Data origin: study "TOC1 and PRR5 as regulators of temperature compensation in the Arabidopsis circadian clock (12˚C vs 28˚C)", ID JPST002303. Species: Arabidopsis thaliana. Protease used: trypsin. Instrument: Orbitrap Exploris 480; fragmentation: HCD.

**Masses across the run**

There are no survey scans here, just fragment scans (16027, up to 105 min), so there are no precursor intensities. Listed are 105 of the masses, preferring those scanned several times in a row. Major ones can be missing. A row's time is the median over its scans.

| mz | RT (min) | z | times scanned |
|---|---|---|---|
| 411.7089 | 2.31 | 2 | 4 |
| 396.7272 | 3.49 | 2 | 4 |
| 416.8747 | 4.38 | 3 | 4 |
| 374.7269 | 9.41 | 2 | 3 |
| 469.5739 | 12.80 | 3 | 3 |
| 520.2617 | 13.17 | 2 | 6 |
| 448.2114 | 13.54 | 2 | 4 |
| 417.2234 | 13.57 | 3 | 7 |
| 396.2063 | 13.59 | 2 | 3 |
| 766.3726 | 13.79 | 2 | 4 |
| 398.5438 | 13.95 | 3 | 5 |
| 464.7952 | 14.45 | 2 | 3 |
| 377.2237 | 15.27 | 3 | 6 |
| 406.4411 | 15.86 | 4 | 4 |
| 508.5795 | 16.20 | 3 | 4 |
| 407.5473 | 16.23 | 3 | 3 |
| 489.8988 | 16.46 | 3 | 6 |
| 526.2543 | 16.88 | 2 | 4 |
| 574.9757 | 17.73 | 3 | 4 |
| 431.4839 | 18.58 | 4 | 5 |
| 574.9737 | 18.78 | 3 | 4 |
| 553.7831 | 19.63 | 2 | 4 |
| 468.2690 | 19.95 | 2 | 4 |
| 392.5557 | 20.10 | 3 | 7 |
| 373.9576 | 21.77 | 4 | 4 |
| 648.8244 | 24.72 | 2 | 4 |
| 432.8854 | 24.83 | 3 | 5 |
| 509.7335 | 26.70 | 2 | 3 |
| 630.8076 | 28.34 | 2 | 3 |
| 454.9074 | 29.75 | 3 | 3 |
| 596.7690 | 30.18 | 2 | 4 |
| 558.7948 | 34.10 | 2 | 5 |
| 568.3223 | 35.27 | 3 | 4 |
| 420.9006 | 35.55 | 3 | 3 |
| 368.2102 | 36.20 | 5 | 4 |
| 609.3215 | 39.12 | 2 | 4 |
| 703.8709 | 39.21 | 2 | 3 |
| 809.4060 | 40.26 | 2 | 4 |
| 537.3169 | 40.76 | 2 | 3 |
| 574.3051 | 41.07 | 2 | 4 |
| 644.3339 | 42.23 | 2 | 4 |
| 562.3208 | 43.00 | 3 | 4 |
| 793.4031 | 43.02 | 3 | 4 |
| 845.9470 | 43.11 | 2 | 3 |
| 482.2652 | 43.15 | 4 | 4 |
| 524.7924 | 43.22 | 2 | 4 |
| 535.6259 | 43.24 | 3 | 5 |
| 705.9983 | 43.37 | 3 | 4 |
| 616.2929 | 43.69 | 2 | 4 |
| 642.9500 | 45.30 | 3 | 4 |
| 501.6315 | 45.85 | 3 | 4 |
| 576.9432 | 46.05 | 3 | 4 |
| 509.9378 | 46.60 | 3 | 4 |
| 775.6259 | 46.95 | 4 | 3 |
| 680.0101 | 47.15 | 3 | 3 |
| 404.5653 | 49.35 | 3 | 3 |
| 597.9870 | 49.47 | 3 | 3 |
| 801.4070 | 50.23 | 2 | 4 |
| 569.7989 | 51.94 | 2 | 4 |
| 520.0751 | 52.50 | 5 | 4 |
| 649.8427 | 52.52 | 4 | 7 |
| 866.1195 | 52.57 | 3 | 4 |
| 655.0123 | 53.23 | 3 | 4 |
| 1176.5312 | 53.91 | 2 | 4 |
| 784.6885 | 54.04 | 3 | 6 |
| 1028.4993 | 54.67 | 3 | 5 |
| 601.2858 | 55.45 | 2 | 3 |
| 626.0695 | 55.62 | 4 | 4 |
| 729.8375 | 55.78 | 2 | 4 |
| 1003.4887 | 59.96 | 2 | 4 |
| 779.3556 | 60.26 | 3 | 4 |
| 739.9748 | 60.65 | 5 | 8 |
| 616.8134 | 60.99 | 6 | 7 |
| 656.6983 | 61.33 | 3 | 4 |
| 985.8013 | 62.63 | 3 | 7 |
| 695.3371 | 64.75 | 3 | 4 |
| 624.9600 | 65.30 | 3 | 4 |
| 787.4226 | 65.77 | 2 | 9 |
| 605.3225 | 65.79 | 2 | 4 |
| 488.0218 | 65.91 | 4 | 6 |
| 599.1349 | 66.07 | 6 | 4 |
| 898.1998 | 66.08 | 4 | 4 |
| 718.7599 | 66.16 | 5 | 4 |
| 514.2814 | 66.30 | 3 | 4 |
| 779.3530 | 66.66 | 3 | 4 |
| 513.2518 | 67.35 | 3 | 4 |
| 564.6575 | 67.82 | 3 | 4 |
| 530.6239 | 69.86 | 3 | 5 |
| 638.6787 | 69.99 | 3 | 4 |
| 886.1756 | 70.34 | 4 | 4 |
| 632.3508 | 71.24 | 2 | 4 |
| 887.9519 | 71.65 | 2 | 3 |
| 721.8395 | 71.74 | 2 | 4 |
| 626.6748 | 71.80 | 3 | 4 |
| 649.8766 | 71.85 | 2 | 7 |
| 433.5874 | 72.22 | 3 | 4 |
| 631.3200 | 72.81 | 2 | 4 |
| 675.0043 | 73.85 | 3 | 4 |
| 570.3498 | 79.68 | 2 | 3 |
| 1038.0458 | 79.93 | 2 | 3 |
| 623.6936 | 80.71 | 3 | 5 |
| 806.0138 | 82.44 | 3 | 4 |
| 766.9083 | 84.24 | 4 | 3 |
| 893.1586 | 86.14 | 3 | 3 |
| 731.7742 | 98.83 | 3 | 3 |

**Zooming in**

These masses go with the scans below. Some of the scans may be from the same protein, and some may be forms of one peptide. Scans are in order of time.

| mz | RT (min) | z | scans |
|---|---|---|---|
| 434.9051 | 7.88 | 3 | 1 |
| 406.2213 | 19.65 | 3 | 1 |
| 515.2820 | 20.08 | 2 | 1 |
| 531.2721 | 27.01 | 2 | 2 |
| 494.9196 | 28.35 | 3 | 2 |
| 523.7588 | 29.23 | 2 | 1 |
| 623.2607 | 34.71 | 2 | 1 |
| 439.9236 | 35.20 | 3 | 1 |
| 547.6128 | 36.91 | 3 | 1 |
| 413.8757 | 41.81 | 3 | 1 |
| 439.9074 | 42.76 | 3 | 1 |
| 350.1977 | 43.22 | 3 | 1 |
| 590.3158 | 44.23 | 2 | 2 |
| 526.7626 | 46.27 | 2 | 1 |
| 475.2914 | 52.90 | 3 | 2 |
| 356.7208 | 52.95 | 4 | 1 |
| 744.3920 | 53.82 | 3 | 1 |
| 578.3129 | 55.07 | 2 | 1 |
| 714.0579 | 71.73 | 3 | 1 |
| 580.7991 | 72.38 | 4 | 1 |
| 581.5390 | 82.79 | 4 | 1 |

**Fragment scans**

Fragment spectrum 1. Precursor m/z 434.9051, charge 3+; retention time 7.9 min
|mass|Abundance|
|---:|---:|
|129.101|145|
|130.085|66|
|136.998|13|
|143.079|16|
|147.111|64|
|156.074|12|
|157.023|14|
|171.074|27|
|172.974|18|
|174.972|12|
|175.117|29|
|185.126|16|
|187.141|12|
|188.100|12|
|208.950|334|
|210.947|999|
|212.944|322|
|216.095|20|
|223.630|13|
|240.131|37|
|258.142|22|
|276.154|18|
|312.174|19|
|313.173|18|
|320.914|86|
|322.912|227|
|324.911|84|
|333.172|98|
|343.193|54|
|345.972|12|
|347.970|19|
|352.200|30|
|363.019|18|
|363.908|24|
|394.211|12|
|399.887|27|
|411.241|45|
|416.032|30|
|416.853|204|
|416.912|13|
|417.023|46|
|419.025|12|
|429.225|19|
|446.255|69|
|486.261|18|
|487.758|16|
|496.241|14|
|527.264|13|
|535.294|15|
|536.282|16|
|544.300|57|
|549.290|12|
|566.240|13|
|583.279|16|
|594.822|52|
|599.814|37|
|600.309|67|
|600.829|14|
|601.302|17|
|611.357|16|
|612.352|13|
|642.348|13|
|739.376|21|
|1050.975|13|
First choice: NTIRDEKIGEK (0.99)
Fragment assignments:
| m/z | ion |
|---|---|
| 129.101 | y1-H2O |
| 130.085 | y1-NH3 |
| 147.111 | y1 |
| 188.100 | a2 |
| 216.095 | b2 |
| 223.630 | y4(2+) |
| 258.142 | y2-H2O |
| 276.154 | y2 |
| 333.172 | y3 |
| 343.193 | y6-H2O(2+) |
| 352.200 | y6(2+) |
| 429.225 | b7(2+) |
| 446.255 | y4 |
| 487.758 | y8(2+) |
| 535.294 | y9-H2O(2+) |
| 544.300 | y9(2+) |
| 583.279 | b5-NH3 |
| 594.822 | y10(2+) |
| 600.309 | b5 |

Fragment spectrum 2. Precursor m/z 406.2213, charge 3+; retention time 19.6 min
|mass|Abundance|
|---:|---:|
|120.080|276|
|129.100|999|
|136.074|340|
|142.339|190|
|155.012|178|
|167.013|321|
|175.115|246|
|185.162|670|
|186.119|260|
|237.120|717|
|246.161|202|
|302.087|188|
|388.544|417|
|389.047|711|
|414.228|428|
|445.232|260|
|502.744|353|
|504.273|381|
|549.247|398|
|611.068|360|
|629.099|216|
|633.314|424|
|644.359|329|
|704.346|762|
First choice: IVDGKAEESLR (0.99)
Fragment assignments:
| m/z | ion |
|---|---|
| 175.115 | y1 |
| 185.162 | a2 |
| 445.232 | y8(2+) |
| 502.744 | y9(2+) |
| 504.273 | y4 |
| 633.314 | y5 |
| 704.346 | y6 |

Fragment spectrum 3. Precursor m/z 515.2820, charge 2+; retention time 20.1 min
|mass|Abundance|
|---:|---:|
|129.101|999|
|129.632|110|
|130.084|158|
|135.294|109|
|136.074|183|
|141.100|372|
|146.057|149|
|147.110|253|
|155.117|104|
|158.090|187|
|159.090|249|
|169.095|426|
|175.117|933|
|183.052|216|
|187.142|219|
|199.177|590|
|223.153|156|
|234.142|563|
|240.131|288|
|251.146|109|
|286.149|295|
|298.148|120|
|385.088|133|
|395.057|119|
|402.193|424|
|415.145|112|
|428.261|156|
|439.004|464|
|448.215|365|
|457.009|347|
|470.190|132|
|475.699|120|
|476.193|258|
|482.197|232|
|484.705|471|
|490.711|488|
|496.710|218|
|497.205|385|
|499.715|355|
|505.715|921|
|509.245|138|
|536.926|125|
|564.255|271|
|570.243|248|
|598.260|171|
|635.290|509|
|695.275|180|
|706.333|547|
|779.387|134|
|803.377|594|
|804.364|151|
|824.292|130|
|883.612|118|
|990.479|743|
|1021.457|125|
First choice: LIPAAASGDSK (0.99)
Fragment assignments:
| m/z | ion |
|---|---|
| 129.101 | y1-H2O |
| 130.084 | y1-NH3 |
| 147.110 | y1 |
| 199.177 | a2 |
| 234.142 | y2 |
| 240.131 | int PAA |
| 402.193 | y9(2+) |
| 476.193 | y5-NH3 |
| 564.255 | y6 |
| 635.290 | y7 |
| 706.333 | y8 |
| 803.377 | y9 |

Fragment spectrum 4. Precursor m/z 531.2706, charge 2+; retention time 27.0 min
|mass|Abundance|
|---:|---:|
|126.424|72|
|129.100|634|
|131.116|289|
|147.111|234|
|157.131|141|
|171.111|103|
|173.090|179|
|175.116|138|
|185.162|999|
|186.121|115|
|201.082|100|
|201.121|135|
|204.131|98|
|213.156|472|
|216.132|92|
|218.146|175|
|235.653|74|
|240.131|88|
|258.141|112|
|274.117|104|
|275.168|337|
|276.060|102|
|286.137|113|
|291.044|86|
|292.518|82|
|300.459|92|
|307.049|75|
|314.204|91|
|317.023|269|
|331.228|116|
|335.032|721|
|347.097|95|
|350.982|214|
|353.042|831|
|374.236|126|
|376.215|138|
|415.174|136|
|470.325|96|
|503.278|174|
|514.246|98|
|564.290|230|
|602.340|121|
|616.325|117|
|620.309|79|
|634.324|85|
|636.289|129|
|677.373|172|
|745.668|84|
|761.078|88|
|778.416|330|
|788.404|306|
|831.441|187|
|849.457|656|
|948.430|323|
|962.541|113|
First choice: IC(+57.02)DAVEVAGK (0.95)
Fragment assignments:
| m/z | ion |
|---|---|
| 129.100 | y1-H2O |
| 147.111 | y1 |
| 186.121 | y2-H2O |
| 204.131 | y2 |
| 258.141 | y3-NH3 |
| 274.117 | b2 |
| 275.168 | y3 |
| 374.236 | y4 |
| 503.278 | y5 |
| 602.340 | y6 |
| 788.404 | y8 |
| 948.430 | y9 |
Apparently also in the isolation window: VLATLSTTQK (2+, m/z 531.31): b2 213.156, y3 376.215, y5 564.290, y6 677.373, y7 778.416, y8 849.457, y9 962.541

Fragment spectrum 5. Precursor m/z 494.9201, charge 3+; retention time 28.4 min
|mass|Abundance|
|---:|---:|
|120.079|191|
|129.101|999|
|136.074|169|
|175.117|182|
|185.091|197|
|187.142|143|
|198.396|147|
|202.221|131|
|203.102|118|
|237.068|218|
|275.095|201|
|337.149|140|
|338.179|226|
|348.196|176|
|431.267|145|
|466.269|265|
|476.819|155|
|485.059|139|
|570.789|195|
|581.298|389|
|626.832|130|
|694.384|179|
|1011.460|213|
First choice: ETLKDSDLDKYR (0.99)
Fragment assignments:
| m/z | ion |
|---|---|
| 136.074 | immonium Y |
| 175.117 | y1 |
| 203.102 | a2 |
| 338.179 | y2 |
| 466.269 | y3 |
| 581.298 | y4 |
| 626.832 | y10(2+) |
| 694.384 | y5 |
| 1011.460 | y8 |

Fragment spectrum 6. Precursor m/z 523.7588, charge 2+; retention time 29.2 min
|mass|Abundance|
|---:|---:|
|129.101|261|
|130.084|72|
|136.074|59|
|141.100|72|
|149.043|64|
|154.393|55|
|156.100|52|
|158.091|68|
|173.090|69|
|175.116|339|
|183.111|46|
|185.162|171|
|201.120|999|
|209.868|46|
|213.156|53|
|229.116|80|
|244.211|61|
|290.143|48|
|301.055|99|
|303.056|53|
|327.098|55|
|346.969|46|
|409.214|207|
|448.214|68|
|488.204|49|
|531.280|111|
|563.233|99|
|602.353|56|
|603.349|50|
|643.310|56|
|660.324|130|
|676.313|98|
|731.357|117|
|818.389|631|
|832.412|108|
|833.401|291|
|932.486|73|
First choice: DISAEQIDR (0.99)
Fragment assignments:
| m/z | ion |
|---|---|
| 158.091 | y1-NH3 |
| 175.116 | y1 |
| 201.120 | a2 |
| 229.116 | b2 |
| 290.143 | y2 |
| 531.280 | y4 |
| 660.324 | y5 |
| 731.357 | y6 |
| 818.389 | y7 |

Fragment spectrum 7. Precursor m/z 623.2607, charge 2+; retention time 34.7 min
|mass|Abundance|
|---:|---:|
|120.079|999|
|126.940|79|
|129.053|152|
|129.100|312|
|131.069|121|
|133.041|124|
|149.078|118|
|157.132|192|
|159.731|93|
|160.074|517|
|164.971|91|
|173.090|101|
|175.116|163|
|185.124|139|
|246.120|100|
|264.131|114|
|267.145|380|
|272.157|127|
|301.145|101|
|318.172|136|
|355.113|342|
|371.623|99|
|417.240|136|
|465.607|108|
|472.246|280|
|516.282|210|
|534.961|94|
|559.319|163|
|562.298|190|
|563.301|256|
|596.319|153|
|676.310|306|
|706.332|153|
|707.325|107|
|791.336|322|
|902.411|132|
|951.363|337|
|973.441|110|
First choice: FFC(+57.02)DC(+57.02)GAGGVR (0.99)
Fragment assignments:
| m/z | ion |
|---|---|
| 120.079 | immonium F |
| 133.041 | immonium C(cam) |
| 175.116 | y1 |
| 267.145 | a2 |
| 516.282 | y6 |
| 676.310 | y7 |
| 791.336 | y8 |
| 951.363 | y9 |

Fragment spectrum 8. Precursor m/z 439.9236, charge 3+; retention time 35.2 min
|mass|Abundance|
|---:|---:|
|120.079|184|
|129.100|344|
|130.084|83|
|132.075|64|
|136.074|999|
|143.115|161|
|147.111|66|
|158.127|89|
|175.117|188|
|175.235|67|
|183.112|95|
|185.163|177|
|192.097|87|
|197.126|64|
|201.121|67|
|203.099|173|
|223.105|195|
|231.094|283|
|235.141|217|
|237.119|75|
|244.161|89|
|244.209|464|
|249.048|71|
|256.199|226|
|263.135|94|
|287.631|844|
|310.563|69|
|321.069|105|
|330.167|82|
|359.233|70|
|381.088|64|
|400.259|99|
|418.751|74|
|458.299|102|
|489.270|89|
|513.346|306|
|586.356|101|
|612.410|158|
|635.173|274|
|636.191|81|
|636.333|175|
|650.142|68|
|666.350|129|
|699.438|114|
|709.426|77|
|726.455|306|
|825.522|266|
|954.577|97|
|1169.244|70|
First choice: VYTEVNVIRPK (0.99)
Fragment assignments:
| m/z | ion |
|---|---|
| 129.100 | y1-H2O |
| 130.084 | y1-NH3 |
| 136.074 | immonium Y |
| 147.111 | y1 |
| 235.141 | a2 |
| 244.161 | y2 |
| 263.135 | b2 |
| 400.259 | y3 |
| 513.346 | y4 |
| 612.410 | y5 |
| 709.426 | y6-NH3 |
| 726.455 | y6 |
| 825.522 | y7 |
| 954.577 | y8 |

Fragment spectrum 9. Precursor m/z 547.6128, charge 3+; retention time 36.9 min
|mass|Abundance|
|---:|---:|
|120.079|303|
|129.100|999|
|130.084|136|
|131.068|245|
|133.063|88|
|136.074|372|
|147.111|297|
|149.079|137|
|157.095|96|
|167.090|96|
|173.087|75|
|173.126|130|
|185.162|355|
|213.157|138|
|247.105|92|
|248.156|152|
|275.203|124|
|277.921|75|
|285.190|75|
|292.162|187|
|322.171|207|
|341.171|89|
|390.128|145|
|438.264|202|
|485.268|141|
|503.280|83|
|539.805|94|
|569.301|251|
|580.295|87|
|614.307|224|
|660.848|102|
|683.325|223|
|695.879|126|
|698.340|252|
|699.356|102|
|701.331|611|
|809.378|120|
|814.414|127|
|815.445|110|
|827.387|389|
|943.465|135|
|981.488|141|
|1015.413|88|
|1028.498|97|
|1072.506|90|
First choice: KGVEAESIEEMYKK (0.99)
Fragment assignments:
| m/z | ion |
|---|---|
| 129.100 | y1-H2O |
| 130.084 | y1-NH3 |
| 136.074 | immonium Y |
| 147.111 | y1 |
| 275.203 | y2 |
| 285.190 | b3 |
| 341.171 | y5-NH3(2+) |
| 390.128 | int EEM |
| 438.264 | y3 |
| 485.268 | b5 |
| 569.301 | y4 |
| 614.307 | b6 |
| 683.325 | b7-H2O |
| 698.340 | y5 |
| 701.331 | b7 |
| 809.378 | y6-H2O |
| 814.414 | b8 |
| 827.387 | y6 |
| 943.465 | b9 |
| 1072.506 | b10 |

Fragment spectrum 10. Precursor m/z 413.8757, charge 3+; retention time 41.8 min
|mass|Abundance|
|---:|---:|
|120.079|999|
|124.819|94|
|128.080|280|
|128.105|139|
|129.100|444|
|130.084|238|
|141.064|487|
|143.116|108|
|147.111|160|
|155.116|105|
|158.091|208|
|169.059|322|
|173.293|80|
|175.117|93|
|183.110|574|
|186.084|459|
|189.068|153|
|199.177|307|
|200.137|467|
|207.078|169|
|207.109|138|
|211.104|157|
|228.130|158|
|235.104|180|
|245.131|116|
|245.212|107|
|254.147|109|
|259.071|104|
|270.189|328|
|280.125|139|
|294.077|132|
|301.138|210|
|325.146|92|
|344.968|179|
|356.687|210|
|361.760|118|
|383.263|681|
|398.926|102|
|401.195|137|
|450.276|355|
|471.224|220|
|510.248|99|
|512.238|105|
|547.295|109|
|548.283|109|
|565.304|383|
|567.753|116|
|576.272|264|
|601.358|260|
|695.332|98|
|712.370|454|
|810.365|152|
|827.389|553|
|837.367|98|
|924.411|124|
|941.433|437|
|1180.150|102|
First choice: ANLNDFDRFK (0.99)
Fragment assignments:
| m/z | ion |
|---|---|
| 120.079 | immonium F |
| 129.100 | y1-H2O |
| 130.084 | y1-NH3 |
| 147.111 | y1 |
| 158.091 | a2 |
| 169.059 | b2-NH3 |
| 186.084 | b2 |
| 200.137 | int NL-CO |
| 228.130 | int NL |
| 356.687 | y5(2+) |
| 450.276 | y3 |
| 471.224 | y7(2+) |
| 547.295 | y4-H2O |
| 548.283 | y4-NH3 |
| 565.304 | y4 |
| 576.272 | y9-NH3(2+) |
| 695.332 | y5-NH3 |
| 712.370 | y5 |
| 810.365 | y6-NH3 |
| 827.389 | y6 |
| 924.411 | y7-NH3 |
| 941.433 | y7 |

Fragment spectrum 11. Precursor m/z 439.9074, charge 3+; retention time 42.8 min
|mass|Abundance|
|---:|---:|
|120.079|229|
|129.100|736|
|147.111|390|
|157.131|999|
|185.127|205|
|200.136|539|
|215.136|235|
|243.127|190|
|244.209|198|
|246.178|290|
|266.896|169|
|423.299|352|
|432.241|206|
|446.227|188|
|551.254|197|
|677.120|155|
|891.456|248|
First choice: ALIEAMEKADVK (0.90)
Fragment assignments:
| m/z | ion |
|---|---|
| 129.100 | y1-H2O |
| 147.111 | y1 |
| 157.131 | a2 |
| 185.127 | b2 |
| 200.136 | int KA |
| 246.178 | y2 |
| 432.241 | y4 |
| 446.227 | y8(2+) |
| 891.456 | y8 |

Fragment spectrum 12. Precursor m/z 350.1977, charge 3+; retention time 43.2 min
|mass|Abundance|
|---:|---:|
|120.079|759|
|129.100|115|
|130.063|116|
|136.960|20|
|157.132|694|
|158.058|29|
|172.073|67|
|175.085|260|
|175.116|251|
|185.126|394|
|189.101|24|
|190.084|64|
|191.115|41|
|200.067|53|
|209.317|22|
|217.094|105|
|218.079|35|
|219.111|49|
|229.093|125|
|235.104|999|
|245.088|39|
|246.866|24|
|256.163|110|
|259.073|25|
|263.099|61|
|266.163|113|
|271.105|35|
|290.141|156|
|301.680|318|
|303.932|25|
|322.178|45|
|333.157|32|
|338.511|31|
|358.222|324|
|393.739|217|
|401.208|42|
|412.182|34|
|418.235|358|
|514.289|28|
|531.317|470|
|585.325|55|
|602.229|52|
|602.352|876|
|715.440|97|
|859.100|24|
First choice: DFALALKDR (0.99)
Fragment assignments:
| m/z | ion |
|---|---|
| 120.079 | immonium F |
| 157.132 | int AL-CO |
| 175.116 | y1 |
| 185.126 | int AL |
| 191.115 | int FA-CO |
| 219.111 | int FA |
| 235.104 | a2 |
| 245.088 | b2-H2O |
| 256.163 | int ALA |
| 263.099 | b2 |
| 266.163 | y4(2+) |
| 290.141 | y2 |
| 301.680 | y5(2+) |
| 358.222 | y6(2+) |
| 393.739 | y7(2+) |
| 401.208 | y3-NH3 |
| 418.235 | y3 |
| 514.289 | y4-NH3 |
| 531.317 | y4 |
| 585.325 | y5-NH3 |
| 602.352 | y5 |
| 715.440 | y6 |

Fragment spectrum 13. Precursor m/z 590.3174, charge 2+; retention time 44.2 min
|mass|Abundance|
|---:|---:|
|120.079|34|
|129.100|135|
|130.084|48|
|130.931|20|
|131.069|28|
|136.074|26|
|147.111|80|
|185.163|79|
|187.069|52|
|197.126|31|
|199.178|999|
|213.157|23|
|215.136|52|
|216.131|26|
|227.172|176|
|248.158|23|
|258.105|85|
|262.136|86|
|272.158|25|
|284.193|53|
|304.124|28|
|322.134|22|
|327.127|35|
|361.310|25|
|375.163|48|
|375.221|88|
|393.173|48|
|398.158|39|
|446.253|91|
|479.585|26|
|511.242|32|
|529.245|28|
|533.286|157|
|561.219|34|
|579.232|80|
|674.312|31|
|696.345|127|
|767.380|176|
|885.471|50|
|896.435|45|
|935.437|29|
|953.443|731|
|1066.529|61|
First choice: LIGEAYSAIDK (0.99)
Fragment assignments:
| m/z | ion |
|---|---|
| 129.100 | y1-H2O |
| 130.084 | y1-NH3 |
| 136.074 | immonium Y |
| 147.111 | y1 |
| 187.069 | int GE |
| 199.178 | a2 |
| 227.172 | b2 |
| 258.105 | int GEA |
| 262.136 | y2 |
| 272.158 | int SAI |
| 284.193 | b3 |
| 304.124 | int AYS-H2O |
| 322.134 | int AYS |
| 375.221 | y3 |
| 393.173 | int AYSA |
| 446.253 | y4 |
| 533.286 | y5 |
| 696.345 | y6 |
| 767.380 | y7 |
| 896.435 | y8 |
| 935.437 | y9-H2O |
| 953.443 | y9 |
| 1066.529 | y10 |

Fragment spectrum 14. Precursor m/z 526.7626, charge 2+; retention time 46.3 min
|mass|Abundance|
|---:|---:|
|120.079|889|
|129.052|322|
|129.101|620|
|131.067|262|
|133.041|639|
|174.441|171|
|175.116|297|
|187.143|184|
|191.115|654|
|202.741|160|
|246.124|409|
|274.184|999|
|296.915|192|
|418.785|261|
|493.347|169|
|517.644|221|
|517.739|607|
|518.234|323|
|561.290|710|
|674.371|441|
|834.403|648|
First choice: AFC(+57.02)ITADVR (0.99)
Fragment assignments:
| m/z | ion |
|---|---|
| 120.079 | immonium F |
| 133.041 | immonium C(cam) |
| 175.116 | y1 |
| 191.115 | a2 |
| 274.184 | y2 |
| 561.290 | y5 |
| 674.371 | y6 |
| 834.403 | y7 |

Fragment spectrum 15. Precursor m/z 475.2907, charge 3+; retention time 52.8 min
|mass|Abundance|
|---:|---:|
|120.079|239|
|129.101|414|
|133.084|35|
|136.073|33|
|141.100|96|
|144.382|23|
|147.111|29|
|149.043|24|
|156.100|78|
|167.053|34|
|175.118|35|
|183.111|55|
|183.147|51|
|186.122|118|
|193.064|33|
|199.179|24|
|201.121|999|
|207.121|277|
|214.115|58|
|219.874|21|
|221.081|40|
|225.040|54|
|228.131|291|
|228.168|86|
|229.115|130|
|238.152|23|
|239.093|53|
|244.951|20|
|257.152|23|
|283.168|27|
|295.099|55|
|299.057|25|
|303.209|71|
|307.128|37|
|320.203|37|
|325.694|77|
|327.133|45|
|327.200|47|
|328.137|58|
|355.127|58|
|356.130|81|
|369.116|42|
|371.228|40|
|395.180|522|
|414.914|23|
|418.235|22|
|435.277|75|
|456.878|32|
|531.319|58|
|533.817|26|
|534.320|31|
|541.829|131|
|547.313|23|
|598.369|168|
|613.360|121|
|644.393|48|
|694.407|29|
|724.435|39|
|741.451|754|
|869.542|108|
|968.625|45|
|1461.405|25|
First choice: DIINVKPLIDRK (0.99)
Fragment assignments:
| m/z | ion |
|---|---|
| 129.101 | y1-H2O |
| 147.111 | y1 |
| 186.122 | int NV-CO |
| 201.121 | a2 |
| 214.115 | int NV |
| 228.131 | int IN |
| 228.168 | int VK |
| 229.115 | b2 |
| 303.209 | y2 |
| 327.200 | int INV |
| 371.228 | y6(2+) |
| 418.235 | y3 |
| 435.277 | y7(2+) |
| 531.319 | y4 |
| 541.829 | y9(2+) |
| 598.369 | y10(2+) |
| 644.393 | y5 |
| 741.451 | y6 |
| 869.542 | y7 |

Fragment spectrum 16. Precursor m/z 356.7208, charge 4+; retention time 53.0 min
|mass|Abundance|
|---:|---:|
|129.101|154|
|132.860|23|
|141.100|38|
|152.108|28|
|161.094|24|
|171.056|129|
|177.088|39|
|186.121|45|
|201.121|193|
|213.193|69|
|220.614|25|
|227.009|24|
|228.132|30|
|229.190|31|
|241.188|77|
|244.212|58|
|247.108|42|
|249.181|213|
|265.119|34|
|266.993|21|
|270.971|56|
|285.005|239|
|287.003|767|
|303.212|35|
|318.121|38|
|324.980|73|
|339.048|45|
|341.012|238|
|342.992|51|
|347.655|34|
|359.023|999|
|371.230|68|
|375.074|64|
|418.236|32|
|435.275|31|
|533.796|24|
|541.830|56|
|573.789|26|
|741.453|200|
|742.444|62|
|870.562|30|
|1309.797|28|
The same neutral mass as scan 15, in a different charge state and at about the same time. Shared peaks include scan 15's y2, y3, y6, y6(2+), y7(2+) and y9(2+).
First choice: DIINVKPLIDRK (0.90)
Fragment assignments:
| m/z | ion |
|---|---|
| 129.101 | y1-H2O |
| 152.108 | y2(2+) |
| 201.121 | a2 |
| 303.212 | y2 |
| 371.230 | y6(2+) |
| 418.236 | y3 |
| 435.275 | y7(2+) |
| 541.830 | y9(2+) |
| 741.453 | y6 |

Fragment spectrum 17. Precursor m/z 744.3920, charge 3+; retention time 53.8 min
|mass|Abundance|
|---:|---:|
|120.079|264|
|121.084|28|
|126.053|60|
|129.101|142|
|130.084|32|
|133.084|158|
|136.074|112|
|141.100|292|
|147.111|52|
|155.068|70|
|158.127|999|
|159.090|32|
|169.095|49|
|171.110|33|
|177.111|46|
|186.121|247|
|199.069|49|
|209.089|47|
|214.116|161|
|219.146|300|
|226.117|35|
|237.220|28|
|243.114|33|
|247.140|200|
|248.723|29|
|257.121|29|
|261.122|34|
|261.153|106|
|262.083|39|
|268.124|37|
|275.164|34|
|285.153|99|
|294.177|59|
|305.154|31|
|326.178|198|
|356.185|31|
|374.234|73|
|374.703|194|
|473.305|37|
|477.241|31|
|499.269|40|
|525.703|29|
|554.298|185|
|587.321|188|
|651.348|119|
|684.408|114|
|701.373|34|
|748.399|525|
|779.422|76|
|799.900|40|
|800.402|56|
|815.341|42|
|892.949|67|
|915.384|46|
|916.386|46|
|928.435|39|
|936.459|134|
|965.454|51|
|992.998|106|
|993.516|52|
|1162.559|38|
First choice: VFLSWGRPSSEQQQQVINK (0.90)
Fragment assignments:
| m/z | ion |
|---|---|
| 120.079 | immonium F |
| 121.084 | immonium F+i |
| 129.101 | y1-H2O |
| 130.084 | y1-NH3 |
| 147.111 | y1 |
| 159.090 | immonium W |
| 219.146 | a2 |
| 247.140 | b2 |
| 261.153 | y2 |
| 374.234 | y3 |
| 473.305 | y4 |
| 799.900 | y14(2+) |
| 800.402 | y14(2+)+i |
| 892.949 | y15(2+) |
| 936.459 | y16(2+) |
| 992.998 | y17(2+) |
Apparently also in the isolation window: NVAASQDDNIVLM(+15.99)NQYNTSEPPPNAPR (4+, m/z 743.60): b2 214.116, b3 285.153, b4 356.185, y5 554.298, y6 651.348, y7 748.399

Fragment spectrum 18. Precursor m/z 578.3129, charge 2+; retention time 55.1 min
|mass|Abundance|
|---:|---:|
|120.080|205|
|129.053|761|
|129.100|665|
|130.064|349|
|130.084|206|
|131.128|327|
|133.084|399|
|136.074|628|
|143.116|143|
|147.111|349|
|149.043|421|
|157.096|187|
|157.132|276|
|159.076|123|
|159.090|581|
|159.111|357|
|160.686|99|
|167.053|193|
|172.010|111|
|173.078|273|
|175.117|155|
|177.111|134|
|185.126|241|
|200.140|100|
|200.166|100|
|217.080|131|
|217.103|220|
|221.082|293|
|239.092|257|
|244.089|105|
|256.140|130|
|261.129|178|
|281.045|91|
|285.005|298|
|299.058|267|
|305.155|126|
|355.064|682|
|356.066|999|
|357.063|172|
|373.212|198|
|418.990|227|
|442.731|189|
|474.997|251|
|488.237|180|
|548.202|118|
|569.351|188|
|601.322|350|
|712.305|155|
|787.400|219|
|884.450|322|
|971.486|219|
First choice: LASPWLDTPR (0.99)
Fragment assignments:
| m/z | ion |
|---|---|
| 157.132 | a2 |
| 159.090 | immonium W |
| 175.117 | y1 |
| 185.126 | b2 |
| 373.212 | y3 |
| 442.731 | y7(2+) |
| 488.237 | y4 |
| 601.322 | y5 |
| 787.400 | y6 |
| 884.450 | b8 |
| 971.486 | y8 |

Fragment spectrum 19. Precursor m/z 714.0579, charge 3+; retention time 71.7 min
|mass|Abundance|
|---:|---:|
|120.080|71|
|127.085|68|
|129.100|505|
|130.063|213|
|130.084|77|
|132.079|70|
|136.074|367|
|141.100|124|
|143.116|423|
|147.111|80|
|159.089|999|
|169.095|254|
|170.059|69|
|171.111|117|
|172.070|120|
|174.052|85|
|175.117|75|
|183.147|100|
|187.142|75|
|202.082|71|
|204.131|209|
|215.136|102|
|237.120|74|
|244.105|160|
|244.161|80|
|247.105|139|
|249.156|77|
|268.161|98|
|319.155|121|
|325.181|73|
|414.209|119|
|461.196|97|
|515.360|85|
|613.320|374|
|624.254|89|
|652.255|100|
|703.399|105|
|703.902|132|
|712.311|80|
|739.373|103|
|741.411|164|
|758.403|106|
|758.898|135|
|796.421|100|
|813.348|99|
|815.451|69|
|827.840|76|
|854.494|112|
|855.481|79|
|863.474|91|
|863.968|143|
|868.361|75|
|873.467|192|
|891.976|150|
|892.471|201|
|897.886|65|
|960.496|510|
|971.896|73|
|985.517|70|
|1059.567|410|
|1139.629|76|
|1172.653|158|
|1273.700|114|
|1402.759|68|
First choice: AVWGPLNQTIVSGGEDKVIR via the M+1 peak (0.90)
Fragment assignments:
| m/z | ion |
|---|---|
| 143.116 | a2 |
| 159.089 | immonium W |
| 171.111 | b2 |
| 175.117 | y1 |
| 202.082 | int SGG |
| 268.161 | int GPL |
| 325.181 | int PLN |
| 414.209 | b4 |
| 515.360 | y4 |
| 741.411 | y6-H2O |
| 758.403 | y14(2+) |
| 758.898 | y14(2+)+i |
| 863.474 | y16(2+) |
| 873.467 | y8 |
| 891.976 | y17(2+) |
| 892.471 | y17(2+)+i |
| 960.496 | y9 |
| 1059.567 | y10 |
| 1172.653 | y11 |
| 1273.700 | y12 |

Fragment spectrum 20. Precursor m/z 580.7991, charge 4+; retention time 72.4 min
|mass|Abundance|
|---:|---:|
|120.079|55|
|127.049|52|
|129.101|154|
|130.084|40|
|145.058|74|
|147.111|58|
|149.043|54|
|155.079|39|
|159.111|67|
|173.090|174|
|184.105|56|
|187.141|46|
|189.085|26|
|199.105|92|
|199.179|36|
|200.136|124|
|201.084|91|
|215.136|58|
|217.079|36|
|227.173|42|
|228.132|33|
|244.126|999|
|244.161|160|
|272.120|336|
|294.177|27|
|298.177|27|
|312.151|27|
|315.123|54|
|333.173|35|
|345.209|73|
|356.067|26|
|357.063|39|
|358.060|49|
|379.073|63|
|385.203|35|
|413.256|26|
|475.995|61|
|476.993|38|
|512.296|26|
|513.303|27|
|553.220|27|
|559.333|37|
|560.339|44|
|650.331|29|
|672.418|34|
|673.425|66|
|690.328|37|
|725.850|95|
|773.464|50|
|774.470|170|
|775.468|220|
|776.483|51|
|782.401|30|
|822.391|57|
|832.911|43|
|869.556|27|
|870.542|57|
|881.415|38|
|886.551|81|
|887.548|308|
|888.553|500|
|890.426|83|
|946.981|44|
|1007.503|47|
First choice: AENLLDTLADKEGKGDGFLGEK (0.90)
Fragment assignments:
| m/z | ion |
|---|---|
| 120.079 | immonium F |
| 129.101 | y1-H2O |
| 130.084 | y1-NH3 |
| 147.111 | y1 |
| 173.090 | a2 |
| 201.084 | b2 |
| 315.123 | b3 |
| 333.173 | y3 |
| 690.328 | y13(2+) |
| 725.850 | y14(2+) |
| 782.401 | y15(2+) |
| 822.391 | y8 |
| 832.911 | y16(2+) |
| 881.415 | y17-H2O(2+) |
| 890.426 | y17(2+) |
| 946.981 | y18(2+) |
| 1007.503 | y10 |

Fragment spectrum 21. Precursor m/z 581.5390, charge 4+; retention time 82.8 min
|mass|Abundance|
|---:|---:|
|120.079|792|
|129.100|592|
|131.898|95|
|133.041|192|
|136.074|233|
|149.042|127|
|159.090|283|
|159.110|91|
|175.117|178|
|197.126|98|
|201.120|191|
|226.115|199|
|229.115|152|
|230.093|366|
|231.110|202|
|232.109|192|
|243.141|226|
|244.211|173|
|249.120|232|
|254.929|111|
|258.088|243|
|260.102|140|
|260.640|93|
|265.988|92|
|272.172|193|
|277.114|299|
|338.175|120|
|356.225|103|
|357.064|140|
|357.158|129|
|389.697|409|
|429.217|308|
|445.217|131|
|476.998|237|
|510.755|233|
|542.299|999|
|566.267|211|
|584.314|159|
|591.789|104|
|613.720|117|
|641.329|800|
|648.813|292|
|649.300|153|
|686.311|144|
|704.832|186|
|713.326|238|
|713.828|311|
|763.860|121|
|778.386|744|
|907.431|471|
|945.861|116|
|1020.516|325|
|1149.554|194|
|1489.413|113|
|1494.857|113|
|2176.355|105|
First choice: NKWIPC(+57.02)VEFELEHGFVYR (0.99)
Fragment assignments:
| m/z | ion |
|---|---|
| 120.079 | immonium F |
| 133.041 | immonium C(cam) |
| 136.074 | immonium Y |
| 159.090 | immonium W |
| 175.117 | y1 |
| 201.120 | int VE-CO |
| 226.115 | b2-NH3 |
| 229.115 | int VE |
| 230.093 | int PC(+57.02)-CO |
| 232.109 | int C(+57.02)V-CO |
| 243.141 | b2 |
| 249.120 | int EF-CO |
| 258.088 | int PC(+57.02) |
| 260.102 | int C(+57.02)V |
| 277.114 | int EF |
| 338.175 | y2 |
| 389.697 | y6(2+) |
| 429.217 | b3 |
| 445.217 | y7-H2O(2+) |
| 510.755 | y8(2+) |
| 542.299 | b4 |
| 566.267 | y9-H2O(2+) |
| 584.314 | y4 |
| 641.329 | y5 |
| 648.813 | y10(2+) |
| 713.326 | y11(2+) |
| 713.828 | y11(2+)+i |
| 778.386 | y6 |
| 907.431 | y7 |
| 1020.516 | y8 |
| 1149.554 | y9 |

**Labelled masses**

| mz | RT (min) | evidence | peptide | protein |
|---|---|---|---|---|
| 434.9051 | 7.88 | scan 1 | NTIRDEKIGEK | HSP70-3 (or a close relative) |
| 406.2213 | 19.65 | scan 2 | IVDGKAEESLR | Small ribosomal subunit protein bS20c (A0A7G2ELT2) |
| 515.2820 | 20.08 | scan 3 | LIPAAASGDSK | GRF2 |
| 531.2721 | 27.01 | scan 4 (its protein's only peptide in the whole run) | IC(+57.02)DAVEVAGK | At3g51250 (rests on one peptide) |
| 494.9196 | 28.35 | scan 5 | ETLKDSDLDKYR | CUV |
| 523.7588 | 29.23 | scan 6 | DISAEQIDR | BIG |
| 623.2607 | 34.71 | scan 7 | FFC(+57.02)DC(+57.02)GAGGVR | BIG |
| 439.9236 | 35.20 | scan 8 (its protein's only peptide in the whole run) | VYTEVNVIRPK | CKA1 (rests on one peptide) |
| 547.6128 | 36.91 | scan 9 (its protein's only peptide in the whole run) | KGVEAESIEEMYKK | RPL5B (rests on one peptide) |
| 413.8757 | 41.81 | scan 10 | ANLNDFDRFK | RPL14B |
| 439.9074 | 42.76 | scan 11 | ALIEAMEKADVK | RPL14B |
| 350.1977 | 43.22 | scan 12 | DFALALKDR | PSBQ1 |
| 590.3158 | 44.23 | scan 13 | LIGEAYSAIDK | Small ribosomal subunit protein bS20c (A0A7G2ELT2) |
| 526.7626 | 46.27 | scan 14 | AFC(+57.02)ITADVR | BIG |
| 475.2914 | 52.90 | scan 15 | DIINVKPLIDRK | PSBQ1 |
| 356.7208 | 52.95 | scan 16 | DIINVKPLIDRK | PSBQ1 |
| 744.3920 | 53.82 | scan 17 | VFLSWGRPSSEQQQQVINK | At2g17695 |
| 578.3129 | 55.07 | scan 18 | LASPWLDTPR | CUV |
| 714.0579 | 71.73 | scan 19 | AVWGPLNQTIVSGGEDKVIR via the M+1 peak | - |
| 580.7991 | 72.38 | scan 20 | AENLLDTLADKEGKGDGFLGEK | BIG |
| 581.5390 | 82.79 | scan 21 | NKWIPC(+57.02)VEFELEHGFVYR | RBCS-2B (or a close relative) |

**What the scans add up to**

- Scans 2 and 13: 2 peptides of Small ribosomal subunit protein bS20c (AT9943_LOCUS11094, A0A7G2ELT2). These scans cover residues 699-709 and 977-987 of its 1037 residues.
- Scans 5 and 18: 2 peptides of Pre-mRNA-splicing factor ATP-dependent RNA helicase DEAH7 (CUV, F4K2E9). These scans cover residues 244-253 and 662-673 of its 1255 residues.
- Scans 6, 7, 14 and 20: 4 peptides of Auxin transport protein BIG (BIG, Q9SRU2). These scans cover residues 1240-1248, 1625-1635, 2170-2178 and 4617-4638 of its 5098 residues.
- Scans 10 and 11: 2 peptides of Large ribosomal subunit protein eL14y (RPL14B, Q9T043). These scans cover residues 70-81 and 100-109 of its 134 residues.
- Scans 12, 15 and 16: 2 peptides of Oxygen-evolving enhancer protein 3-1, chloroplastic (PSBQ1, Q9XFT3). These scans cover residues 104-112 and 133-144 of its 224 residues.